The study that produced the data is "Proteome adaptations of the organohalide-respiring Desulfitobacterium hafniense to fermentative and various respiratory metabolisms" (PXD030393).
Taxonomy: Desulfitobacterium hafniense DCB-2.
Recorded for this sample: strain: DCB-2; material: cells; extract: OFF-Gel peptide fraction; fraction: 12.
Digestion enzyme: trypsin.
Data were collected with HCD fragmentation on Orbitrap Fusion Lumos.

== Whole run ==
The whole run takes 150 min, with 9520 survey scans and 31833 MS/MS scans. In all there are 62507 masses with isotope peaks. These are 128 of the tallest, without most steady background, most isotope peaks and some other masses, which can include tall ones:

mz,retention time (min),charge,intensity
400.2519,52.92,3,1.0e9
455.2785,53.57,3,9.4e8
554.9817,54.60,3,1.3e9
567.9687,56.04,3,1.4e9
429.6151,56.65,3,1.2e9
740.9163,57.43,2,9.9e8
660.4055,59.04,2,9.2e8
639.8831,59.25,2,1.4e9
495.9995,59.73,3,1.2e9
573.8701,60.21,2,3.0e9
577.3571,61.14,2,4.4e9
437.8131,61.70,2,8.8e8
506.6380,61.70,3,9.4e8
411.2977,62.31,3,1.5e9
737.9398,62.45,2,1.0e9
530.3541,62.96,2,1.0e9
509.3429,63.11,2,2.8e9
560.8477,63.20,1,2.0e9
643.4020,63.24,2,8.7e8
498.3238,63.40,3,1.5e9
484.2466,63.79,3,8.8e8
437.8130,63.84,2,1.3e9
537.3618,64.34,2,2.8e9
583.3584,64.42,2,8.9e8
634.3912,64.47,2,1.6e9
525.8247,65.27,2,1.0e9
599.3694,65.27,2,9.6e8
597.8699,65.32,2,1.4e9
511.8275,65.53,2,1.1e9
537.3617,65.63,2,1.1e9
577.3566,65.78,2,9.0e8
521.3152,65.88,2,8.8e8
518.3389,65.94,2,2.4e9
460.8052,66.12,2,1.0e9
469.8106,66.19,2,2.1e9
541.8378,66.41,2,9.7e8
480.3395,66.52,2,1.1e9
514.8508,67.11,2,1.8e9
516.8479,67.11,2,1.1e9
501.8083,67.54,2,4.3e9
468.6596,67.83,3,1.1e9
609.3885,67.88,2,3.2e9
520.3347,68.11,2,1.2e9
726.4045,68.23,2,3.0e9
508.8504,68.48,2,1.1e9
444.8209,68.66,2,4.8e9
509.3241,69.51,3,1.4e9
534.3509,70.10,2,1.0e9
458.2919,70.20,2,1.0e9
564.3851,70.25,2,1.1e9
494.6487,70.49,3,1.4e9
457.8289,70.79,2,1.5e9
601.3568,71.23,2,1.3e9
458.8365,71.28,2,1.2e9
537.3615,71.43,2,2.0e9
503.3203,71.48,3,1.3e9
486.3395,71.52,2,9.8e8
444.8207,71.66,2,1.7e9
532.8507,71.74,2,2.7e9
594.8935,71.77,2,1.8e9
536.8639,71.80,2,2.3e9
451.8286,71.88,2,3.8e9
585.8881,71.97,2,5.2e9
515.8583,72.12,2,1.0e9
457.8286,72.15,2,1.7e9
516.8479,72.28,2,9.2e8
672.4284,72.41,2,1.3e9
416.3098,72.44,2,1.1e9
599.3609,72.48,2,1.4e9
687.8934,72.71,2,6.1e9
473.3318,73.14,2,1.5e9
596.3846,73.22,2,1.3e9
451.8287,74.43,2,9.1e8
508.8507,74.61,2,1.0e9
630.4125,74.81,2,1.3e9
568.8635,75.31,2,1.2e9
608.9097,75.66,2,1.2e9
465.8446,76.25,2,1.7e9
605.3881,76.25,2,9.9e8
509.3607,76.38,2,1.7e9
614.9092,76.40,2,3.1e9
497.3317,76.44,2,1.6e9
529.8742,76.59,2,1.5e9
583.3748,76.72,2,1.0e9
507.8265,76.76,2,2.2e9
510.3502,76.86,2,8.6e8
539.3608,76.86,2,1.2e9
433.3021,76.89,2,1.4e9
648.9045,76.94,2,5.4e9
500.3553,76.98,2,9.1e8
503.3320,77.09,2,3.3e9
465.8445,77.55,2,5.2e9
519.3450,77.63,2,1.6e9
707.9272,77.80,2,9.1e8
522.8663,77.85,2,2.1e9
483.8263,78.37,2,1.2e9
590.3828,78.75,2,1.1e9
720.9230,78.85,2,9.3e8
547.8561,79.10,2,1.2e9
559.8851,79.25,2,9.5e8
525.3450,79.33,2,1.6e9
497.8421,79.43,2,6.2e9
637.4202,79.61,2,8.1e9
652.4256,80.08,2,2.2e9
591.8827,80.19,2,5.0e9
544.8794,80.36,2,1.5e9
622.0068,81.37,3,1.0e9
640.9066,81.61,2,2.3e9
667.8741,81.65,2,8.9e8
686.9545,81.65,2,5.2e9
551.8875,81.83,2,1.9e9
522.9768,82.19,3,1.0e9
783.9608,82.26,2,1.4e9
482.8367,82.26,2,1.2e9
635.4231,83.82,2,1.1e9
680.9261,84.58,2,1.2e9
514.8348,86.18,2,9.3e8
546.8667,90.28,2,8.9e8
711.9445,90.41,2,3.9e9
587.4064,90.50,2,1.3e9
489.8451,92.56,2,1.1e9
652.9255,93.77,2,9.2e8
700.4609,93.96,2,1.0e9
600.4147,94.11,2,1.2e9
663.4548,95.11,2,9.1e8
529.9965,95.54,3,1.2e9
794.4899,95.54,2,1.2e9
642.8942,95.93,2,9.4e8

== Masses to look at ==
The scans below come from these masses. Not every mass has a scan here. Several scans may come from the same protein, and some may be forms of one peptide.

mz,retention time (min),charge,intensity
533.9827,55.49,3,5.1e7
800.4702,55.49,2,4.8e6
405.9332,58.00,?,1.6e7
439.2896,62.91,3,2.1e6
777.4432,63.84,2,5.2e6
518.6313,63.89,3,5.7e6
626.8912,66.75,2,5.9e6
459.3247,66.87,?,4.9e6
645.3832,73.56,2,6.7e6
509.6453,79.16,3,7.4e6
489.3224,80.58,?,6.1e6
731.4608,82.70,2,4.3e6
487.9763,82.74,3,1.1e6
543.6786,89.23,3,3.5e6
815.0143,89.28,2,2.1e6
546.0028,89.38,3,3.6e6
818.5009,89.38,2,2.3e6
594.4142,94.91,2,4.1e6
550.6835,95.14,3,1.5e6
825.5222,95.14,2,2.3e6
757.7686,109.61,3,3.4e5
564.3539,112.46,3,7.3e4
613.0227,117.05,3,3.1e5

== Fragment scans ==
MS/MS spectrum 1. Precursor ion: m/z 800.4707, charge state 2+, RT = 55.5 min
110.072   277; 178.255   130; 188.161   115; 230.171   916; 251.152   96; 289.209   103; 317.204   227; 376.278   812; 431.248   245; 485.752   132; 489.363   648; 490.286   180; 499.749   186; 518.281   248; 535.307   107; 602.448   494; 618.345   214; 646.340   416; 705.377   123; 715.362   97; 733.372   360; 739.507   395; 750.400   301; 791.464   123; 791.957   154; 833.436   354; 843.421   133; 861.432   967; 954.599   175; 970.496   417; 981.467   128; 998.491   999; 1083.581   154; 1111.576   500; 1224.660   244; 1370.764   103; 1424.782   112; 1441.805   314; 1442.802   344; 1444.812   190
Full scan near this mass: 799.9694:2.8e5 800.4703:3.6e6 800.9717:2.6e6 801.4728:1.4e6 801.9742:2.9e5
Peak assignments:
immonium H 110.072
cleaved tag 230.171
HL internal 251.152
a1 289.209
b1 317.204
y1 376.278
b2 431.248
y2 489.363
a3 490.286
b7(2+) 499.749
b3 518.281
y3 602.448
a4 618.345
b4 646.340
a5 705.377
b5-H2O 715.362
b5 733.372
y4 739.507
precursor-H2O(2+) 791.464
precursor-NH3(2+) 791.957
a6 833.436
b6-H2O 843.421
b6 861.432
y6 954.599
a7 970.496
b7-NH3 981.467
b7 998.491
a8 1083.581
b8 1111.576
b9 1224.660
Proposed peptides: {"[+229.1629]-SNSQSQHLIK[+229.1629]": "99%"}
From: Mg2 transporter protein CorA family protein (Dhaf_3494, B8FQ51)

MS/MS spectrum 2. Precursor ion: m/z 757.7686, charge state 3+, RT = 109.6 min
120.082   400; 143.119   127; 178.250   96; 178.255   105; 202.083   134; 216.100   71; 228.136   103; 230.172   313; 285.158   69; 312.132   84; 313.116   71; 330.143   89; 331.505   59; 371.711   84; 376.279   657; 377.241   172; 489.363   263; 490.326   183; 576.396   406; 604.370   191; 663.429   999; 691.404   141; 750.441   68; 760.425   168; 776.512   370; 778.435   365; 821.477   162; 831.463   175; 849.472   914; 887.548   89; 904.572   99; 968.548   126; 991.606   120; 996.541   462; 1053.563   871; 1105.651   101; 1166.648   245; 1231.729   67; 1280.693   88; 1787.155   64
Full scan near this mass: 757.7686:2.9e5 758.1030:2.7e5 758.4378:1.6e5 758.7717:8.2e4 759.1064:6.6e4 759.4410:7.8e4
Peak assignments:
immonium F 120.082
NS internal 202.083
SQ internal 216.100
IN internal 228.136
cleaved tag 230.172
GLN internal 285.158
NSQ-H2O internal 312.132
NSQ internal 330.143
y1 376.279
b1 377.241
y2 489.363
b2 490.326
y3 576.396
b3 604.370
y4 663.429
b4 691.404
a5 750.441
b5-H2O 760.425
y5 776.512
b5 778.435
a6 821.477
b6-H2O 831.463
b6 849.472
y6-NH3 887.548
y6 904.572
a7 968.548
y7 991.606
b7 996.541
b8 1053.563
y8 1105.651
b9 1166.648
b10 1280.693
Proposed peptides: {"[+229.1629]-FINSSAFGLNSQISSIK[+229.1629]": "99%"}
From: Diguanylate phosphodiesterase (Dhaf_3594, B8FQS4)

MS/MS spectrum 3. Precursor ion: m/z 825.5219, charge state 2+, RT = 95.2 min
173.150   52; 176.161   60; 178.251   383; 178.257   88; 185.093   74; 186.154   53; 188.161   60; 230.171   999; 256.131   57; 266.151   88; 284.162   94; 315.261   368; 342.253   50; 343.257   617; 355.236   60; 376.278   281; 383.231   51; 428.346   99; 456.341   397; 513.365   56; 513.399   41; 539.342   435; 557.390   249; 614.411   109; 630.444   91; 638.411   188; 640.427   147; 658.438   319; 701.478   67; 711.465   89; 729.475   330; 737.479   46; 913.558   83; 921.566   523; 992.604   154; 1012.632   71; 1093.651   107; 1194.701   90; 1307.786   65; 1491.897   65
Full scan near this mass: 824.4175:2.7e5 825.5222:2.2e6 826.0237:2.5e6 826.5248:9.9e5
Peak assignments:
PS internal 185.093
cleaved tag 230.171
APS internal 256.131
PSV-H2O internal 266.151
PSV internal 284.162
a1 315.261
b1 343.257
y1 376.278
PSVV internal 383.231
a2 428.346
b2 456.341
y2 539.342
b3 557.390
a4 630.444
y3 638.411
b4-H2O 640.427
b4 658.438
a5 701.478
b5-H2O 711.465
b5 729.475
y4 737.479
b7 913.558
y6 921.566
y7 992.604
b8 1012.632
y8 1093.651
y9 1194.701
y10 1307.786
Proposed peptides: {"[+229.1629]-LITTAPSVVYK[+229.1629]": "99%"}
From: Elongation factor 4 (lepA, B8FUP2)

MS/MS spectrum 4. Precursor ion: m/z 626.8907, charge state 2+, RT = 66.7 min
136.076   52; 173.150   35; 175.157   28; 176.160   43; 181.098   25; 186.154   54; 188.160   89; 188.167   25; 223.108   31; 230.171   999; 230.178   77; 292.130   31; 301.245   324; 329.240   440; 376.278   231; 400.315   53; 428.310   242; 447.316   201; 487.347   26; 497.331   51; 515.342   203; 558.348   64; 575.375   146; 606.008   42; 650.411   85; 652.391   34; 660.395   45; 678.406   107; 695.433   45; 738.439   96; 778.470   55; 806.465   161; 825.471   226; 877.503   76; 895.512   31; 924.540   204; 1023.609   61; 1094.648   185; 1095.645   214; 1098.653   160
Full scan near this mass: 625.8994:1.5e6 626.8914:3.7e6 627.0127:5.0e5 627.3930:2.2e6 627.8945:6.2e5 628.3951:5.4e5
Peak assignments:
immonium Y 136.076
cleaved tag 230.171
YQ internal 292.130
a1 301.245
b1 329.240
y1 376.278
a2 400.315
b2 428.310
y2 447.316
a3 487.347
b3-H2O 497.331
b3 515.342
y3-NH3 558.348
y3 575.375
a4 650.411
b4-H2O 660.395
b4 678.406
y4 738.439
a5 778.470
b5 806.465
y5 825.471
b6 877.503
y6 924.540
Proposed peptides: {"[+229.1629]-VVSYQAK[+229.1629]": "99%"}
From: Ubiquitin-associated-domain-containing protein (Dhaf_2232, B8FSQ4)

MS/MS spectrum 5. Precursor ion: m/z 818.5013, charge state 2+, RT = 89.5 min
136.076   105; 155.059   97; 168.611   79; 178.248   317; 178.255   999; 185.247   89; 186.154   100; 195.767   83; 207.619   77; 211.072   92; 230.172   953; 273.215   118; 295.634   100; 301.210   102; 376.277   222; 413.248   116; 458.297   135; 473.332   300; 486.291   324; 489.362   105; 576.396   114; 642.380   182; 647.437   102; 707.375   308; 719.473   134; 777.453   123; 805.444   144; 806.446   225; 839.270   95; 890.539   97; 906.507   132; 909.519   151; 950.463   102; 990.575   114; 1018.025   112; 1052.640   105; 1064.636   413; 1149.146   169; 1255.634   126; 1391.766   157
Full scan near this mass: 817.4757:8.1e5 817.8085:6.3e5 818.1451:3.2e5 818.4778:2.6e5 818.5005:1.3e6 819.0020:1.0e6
Peak assignments:
immonium Y 136.076
cleaved tag 230.172
a1 273.215
b1 301.210
y1 376.277
a3 458.297
b3 486.291
y2 489.362
y3 576.396
b5 642.380
y4 647.437
a6 777.453
b6 805.444
Proposed peptides: {"[+229.1629]-AGQVGYIAASIK[+229.1629]": "99%"}
From: Elongation factor 4 (lepA, B8FUP2)

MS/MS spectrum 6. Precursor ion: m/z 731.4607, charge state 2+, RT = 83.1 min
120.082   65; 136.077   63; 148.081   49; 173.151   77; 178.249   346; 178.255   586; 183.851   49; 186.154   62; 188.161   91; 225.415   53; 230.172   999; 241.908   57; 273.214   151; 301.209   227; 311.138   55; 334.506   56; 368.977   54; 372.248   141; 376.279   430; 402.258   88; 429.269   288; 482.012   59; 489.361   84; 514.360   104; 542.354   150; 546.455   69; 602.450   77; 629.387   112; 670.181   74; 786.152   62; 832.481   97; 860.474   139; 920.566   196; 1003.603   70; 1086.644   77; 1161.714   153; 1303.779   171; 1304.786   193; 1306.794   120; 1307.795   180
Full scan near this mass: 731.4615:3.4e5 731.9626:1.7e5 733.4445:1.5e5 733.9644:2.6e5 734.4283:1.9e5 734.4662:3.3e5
Peak assignments:
cleaved tag 230.172
a1 273.214
b1 301.209
b2 372.248
y1 376.279
b3 429.269
y2 489.361
a4 514.360
b4 542.354
y3 602.450
b5 629.387
a8 832.481
b8 860.474
y7 920.566
b10 1086.644
y10 1161.714
Proposed peptides: {"[+229.1629]-AAGISSGSLLK[+229.1629]": "99%"}
From: Putative transcriptional regulator, XRE family (Dhaf_2426, B8FU40)

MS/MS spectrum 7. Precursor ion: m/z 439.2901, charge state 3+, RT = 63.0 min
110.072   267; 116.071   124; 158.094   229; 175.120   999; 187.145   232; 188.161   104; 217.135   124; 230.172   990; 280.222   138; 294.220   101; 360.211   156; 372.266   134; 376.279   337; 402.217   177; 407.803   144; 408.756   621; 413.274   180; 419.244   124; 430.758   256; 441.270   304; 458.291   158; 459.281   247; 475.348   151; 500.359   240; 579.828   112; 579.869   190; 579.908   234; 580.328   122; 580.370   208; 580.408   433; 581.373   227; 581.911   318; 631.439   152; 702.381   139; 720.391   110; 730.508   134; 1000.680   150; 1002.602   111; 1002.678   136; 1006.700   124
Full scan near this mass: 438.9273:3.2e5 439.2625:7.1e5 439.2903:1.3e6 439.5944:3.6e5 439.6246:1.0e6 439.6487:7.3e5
Peak assignments:
y1-NH3 158.094
y1 175.120
cleaved tag 230.172
b1(2+) 294.220
b3(2+) 408.756
b4(2+) 458.291
y4 500.359
Proposed peptides: {"[+229.1629]-K[+229.1629]NDVILR": "95%"}
From: Cyclic nucleotide-binding protein (Dhaf_0705, B8FVY3)

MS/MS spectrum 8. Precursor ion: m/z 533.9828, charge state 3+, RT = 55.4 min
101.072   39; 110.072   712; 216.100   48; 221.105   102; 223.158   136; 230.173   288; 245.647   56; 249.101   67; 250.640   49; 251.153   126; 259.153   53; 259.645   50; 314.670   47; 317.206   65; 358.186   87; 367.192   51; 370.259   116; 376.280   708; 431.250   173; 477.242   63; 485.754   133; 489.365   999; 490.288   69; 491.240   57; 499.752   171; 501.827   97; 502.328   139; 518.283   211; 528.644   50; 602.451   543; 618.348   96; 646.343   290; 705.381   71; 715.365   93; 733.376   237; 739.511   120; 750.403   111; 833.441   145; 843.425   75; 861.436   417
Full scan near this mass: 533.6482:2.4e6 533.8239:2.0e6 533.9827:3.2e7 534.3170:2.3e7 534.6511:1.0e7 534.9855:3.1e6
The same neutral mass as scan 1, at another charge and at about the same time. Recurring here: scan 1's b4, b5, b6, b7(2+), y1, y2, y3 and y4.
Peak assignments:
immonium Q 101.072
immonium H 110.072
SQ internal 216.100
HL-CO internal 223.158
cleaved tag 230.173
HL internal 251.153
b1 317.206
y4(2+) 370.259
y1 376.280
b2 431.250
y2 489.365
a3 490.288
b7-NH3(2+) 491.240
b7(2+) 499.752
b3 518.283
y3 602.451
a4 618.348
b4 646.343
a5 705.381
b5-H2O 715.365
b5 733.376
y4 739.511
a6 833.441
b6-H2O 843.425
b6 861.436
Proposed peptides: {"[+229.1629]-SNSQSQHLIK[+229.1629]": "99%"}
From: Mg2 transporter protein CorA family protein (Dhaf_3494, B8FQ51)

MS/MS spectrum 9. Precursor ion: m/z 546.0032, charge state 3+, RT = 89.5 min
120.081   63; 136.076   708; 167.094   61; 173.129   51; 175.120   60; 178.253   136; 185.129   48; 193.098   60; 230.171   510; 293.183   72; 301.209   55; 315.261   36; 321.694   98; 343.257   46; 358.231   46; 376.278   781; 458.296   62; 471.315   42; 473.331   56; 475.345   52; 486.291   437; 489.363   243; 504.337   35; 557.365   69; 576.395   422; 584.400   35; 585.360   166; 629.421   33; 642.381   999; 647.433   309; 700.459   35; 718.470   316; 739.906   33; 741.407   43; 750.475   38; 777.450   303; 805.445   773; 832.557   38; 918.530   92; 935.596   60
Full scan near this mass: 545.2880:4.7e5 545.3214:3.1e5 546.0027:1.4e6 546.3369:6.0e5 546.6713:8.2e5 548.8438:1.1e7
Same neutral mass as scan 5, at another charge and at about the same time. Shared peaks include scan 5's b1, b3, b5, b6, y1, y2, y3 and y4.
Peak assignments:
immonium Y 136.076
IA internal 185.129
cleaved tag 230.171
b1 301.209
b2 358.231
y1 376.278
a3 458.296
b3 486.291
y2 489.363
a4 557.365
y3 576.395
b4 585.360
y4-H2O 629.421
b5 642.381
y4 647.433
y5-H2O 700.459
y5 718.470
a6 777.450
b6 805.445
b7 918.530
Proposed peptides: {"[+229.1629]-AGQVGYIAASIK[+229.1629]": "99%"}
From: Elongation factor 4 (lepA, B8FUP2)

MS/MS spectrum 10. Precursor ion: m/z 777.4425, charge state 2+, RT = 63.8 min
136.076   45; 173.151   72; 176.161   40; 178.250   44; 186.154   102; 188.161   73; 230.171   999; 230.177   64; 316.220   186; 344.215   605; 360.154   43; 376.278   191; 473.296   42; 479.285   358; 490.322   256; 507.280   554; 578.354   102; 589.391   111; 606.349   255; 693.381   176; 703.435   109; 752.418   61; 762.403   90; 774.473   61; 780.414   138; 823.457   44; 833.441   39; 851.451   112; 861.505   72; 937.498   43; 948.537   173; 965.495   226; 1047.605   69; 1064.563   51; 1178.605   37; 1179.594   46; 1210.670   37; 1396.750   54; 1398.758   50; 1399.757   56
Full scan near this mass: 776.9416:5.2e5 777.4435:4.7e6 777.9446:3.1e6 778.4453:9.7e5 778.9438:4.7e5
Peak assignments:
immonium Y 136.076
cleaved tag 230.171
a1 316.220
b1 344.215
SSAN internal 360.154
y1 376.278
y2-NH3 473.296
a2 479.285
y2 490.322
b2 507.280
a3 578.354
y3 589.391
b3 606.349
b4 693.381
y4 703.435
a5 752.418
b5-H2O 762.403
y5 774.473
b5 780.414
a6 823.457
b6-H2O 833.441
b6 851.451
y6 861.505
a7 937.498
y7 948.537
b7 965.495
y8 1047.605
b8 1064.563
b9 1178.605
y9 1210.670
Proposed peptides: {"[+229.1629]-NYVSSANVNK[+229.1629]": "99%"}
From: Ig domain protein group 2 domain protein (Dhaf_1849, B8FQK0)

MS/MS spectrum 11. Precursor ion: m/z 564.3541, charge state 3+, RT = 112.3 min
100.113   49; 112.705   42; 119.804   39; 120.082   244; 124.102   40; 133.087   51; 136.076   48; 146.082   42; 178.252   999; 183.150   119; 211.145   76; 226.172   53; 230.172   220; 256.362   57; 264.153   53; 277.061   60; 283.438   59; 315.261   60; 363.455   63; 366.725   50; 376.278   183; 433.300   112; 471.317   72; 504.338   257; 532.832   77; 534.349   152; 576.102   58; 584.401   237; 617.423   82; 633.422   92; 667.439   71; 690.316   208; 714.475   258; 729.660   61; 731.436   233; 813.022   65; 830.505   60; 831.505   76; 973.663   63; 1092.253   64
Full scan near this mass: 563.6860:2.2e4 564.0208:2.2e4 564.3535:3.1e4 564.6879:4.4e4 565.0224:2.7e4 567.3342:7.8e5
Peak assignments: no ion series assigned
Proposed peptides: unknown

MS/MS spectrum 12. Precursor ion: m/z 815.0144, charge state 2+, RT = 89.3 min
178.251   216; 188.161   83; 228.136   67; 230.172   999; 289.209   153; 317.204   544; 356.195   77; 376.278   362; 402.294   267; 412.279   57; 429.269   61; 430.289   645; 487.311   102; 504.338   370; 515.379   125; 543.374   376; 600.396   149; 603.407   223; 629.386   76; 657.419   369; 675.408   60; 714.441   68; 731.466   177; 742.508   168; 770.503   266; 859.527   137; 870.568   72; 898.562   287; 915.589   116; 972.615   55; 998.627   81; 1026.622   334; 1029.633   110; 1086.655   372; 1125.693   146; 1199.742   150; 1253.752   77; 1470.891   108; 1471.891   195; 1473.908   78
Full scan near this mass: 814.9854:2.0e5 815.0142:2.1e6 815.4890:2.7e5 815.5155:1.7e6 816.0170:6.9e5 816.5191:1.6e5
Peak assignments:
QV internal 228.136
cleaved tag 230.172
a1 289.209
b1 317.204
QQV internal 356.195
y1 376.278
a2 402.294
b2-H2O 412.279
b2 430.289
y2-NH3 487.311
y2 504.338
a3 515.379
b3 543.374
b4 600.396
y3 603.407
b5 657.419
y4-NH3 714.441
y4 731.466
a6 742.508
b6 770.503
y5 859.527
a7 870.568
b7 898.562
y6 972.615
a8 998.627
b8 1026.622
y7 1029.633
y8 1086.655
b9 1125.693
y9 1199.742
b10 1253.752
Proposed peptides: {"[+229.1629]-SLIGGLQQVQK[+229.1629]": "99%"}
From: Cell divisionFtsK/SpoIIIE (Dhaf_3131, B8G093)

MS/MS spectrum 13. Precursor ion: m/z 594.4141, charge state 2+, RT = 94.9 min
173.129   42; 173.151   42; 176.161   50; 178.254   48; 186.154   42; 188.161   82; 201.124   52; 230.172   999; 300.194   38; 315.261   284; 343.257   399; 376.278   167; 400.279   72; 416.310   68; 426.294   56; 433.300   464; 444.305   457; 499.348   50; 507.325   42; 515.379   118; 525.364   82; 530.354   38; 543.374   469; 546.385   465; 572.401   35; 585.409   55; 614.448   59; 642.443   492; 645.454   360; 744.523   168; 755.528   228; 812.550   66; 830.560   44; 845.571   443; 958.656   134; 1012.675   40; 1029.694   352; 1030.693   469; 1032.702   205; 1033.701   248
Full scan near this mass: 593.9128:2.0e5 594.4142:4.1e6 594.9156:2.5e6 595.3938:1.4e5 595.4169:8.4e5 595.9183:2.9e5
Peak assignments:
TV-CO internal 173.129
TV internal 201.124
cleaved tag 230.172
TVV internal 300.194
a1 315.261
b1 343.257
y1 376.278
a2 416.310
b2-H2O 426.294
y2 433.300
b2 444.305
a3 515.379
b3-H2O 525.364
b3 543.374
y3 546.385
precursor-H2O(2+) 585.409
a4 614.448
b4 642.443
y4 645.454
y5 744.523
b5 755.528
b6 812.550
y6 845.571
Proposed peptides: {"[+229.1629]-LTVVLGK[+229.1629]": "99%"}
From: Cell divisionFtsK/SpoIIIE (Dhaf_3131, B8G093)

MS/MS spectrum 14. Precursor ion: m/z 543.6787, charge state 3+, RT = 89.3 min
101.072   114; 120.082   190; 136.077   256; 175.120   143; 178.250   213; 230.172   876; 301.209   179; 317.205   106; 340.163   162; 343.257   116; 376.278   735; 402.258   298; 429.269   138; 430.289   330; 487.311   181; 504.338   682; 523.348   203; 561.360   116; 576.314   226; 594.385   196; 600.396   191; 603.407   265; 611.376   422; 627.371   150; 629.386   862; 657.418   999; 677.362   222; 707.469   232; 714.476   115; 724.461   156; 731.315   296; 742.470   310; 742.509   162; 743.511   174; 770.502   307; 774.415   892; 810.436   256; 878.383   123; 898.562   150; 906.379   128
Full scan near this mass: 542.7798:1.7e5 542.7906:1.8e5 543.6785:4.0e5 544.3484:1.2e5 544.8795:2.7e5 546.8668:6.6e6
Same neutral mass as scan 12, in a different charge state and at about the same time. Shared peaks include that scan's b2, b4, b5, b6, b7, y1, y2 and y3.
Peak assignments:
immonium Q 101.072
cleaved tag 230.172
b1 317.205
y1 376.278
b2 430.289
y2-NH3 487.311
y2 504.338
b4 600.396
y3 603.407
b5 657.418
a6 742.509
b6 770.502
b7 898.562
Proposed peptides: {"[+229.1629]-SLIGGLQQVQK[+229.1629]": "99%"}
From: Cell divisionFtsK/SpoIIIE (Dhaf_3131, B8G093)

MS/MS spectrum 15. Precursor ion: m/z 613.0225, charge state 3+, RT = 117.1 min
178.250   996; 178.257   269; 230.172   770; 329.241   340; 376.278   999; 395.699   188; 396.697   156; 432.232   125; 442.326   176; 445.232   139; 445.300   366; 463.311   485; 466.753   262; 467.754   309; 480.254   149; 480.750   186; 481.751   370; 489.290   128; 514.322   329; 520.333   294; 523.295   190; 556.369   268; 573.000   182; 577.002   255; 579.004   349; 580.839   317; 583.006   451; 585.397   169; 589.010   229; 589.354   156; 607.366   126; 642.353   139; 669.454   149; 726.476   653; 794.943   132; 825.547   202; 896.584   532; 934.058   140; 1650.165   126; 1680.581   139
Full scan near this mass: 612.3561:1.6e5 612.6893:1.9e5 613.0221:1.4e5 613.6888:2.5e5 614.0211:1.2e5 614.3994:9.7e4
Peak assignments: no ion series assigned
Proposed peptides: not identified

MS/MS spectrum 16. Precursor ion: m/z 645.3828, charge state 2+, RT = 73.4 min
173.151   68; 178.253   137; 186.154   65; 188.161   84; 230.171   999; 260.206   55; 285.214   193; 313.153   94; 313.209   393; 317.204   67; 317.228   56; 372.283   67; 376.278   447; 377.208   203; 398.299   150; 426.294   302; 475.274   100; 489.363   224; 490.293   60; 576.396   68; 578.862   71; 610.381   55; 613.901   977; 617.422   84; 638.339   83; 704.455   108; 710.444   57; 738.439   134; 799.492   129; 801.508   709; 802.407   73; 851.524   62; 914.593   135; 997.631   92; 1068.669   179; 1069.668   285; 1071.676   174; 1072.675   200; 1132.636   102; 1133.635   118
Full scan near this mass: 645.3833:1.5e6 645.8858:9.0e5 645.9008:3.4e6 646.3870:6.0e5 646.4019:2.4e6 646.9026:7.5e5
Peak assignments:
cleaved tag 230.171
b1 317.204
y1 376.278
b3 475.274
y2 489.363
b4 638.339
Proposed peptides: {"[+229.1629]-SASYYLK[+229.1629]": "90%"}
From: Mg2 transporter protein CorA family protein (Dhaf_3494, B8FQ51)

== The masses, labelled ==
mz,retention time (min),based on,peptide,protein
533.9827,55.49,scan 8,[+229.1629]-SNSQSQHLIK[+229.1629],Mg2 transporter protein CorA family protein (B8FQ51)
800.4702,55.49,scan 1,[+229.1629]-SNSQSQHLIK[+229.1629],Mg2 transporter protein CorA family protein (B8FQ51)
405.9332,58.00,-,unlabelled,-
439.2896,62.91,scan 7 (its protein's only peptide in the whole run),[+229.1629]-K[+229.1629]NDVILR,Cyclic nucleotide-binding protein (B8FVY3) (rests on one peptide)
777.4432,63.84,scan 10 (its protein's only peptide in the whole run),[+229.1629]-NYVSSANVNK[+229.1629],Ig domain protein group 2 domain protein (B8FQK0) (rests on one peptide)
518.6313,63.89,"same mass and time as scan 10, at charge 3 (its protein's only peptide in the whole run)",[+229.1629]-NYVSSANVNK[+229.1629],Ig domain protein group 2 domain protein (B8FQK0) (rests on one peptide)
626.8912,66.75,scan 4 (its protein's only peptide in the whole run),[+229.1629]-VVSYQAK[+229.1629],Ubiquitin-associated-domain-containing protein (B8FSQ4) (rests on one peptide)
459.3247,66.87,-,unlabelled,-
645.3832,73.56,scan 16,[+229.1629]-SASYYLK[+229.1629],Mg2 transporter protein CorA family protein (B8FQ51)
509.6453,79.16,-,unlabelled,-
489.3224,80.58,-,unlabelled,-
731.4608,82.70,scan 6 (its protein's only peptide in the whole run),[+229.1629]-AAGISSGSLLK[+229.1629],"Putative transcriptional regulator, XRE family (B8FU40) (rests on one peptide)"
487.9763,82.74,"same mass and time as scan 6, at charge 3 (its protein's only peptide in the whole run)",[+229.1629]-AAGISSGSLLK[+229.1629],"Putative transcriptional regulator, XRE family (B8FU40) (rests on one peptide)"
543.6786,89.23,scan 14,[+229.1629]-SLIGGLQQVQK[+229.1629],Cell divisionFtsK/SpoIIIE (B8G093)
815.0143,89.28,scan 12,[+229.1629]-SLIGGLQQVQK[+229.1629],Cell divisionFtsK/SpoIIIE (B8G093)
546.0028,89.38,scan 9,[+229.1629]-AGQVGYIAASIK[+229.1629],lepA
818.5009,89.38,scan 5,[+229.1629]-AGQVGYIAASIK[+229.1629],lepA
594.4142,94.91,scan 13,[+229.1629]-LTVVLGK[+229.1629],Cell divisionFtsK/SpoIIIE (B8G093)
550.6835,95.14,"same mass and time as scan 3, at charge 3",[+229.1629]-LITTAPSVVYK[+229.1629],lepA
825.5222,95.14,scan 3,[+229.1629]-LITTAPSVVYK[+229.1629],lepA
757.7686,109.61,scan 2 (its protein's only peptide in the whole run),[+229.1629]-FINSSAFGLNSQISSIK[+229.1629],Diguanylate phosphodiesterase (B8FQS4) (rests on one peptide)
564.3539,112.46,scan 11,unlabelled,-
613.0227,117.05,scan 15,unlabelled,-

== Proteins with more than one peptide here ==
- Scans 1, 8 and 16: 2 peptides of Mg2 transporter protein CorA family protein (Dhaf_3494, B8FQ51). These scans cover residues 136-142 and 199-208 of its 316 residues.
- Scans 3, 5 and 9: 2 peptides of Elongation factor 4 (lepA, B8FUP2). These scans cover residues 256-267 and 367-377 of its 601 residues.
- Scans 12, 13 and 14: 2 peptides of Cell divisionFtsK/SpoIIIE (Dhaf_3131, B8G093). These scans cover residues 161-171 and 427-433 of its 779 residues.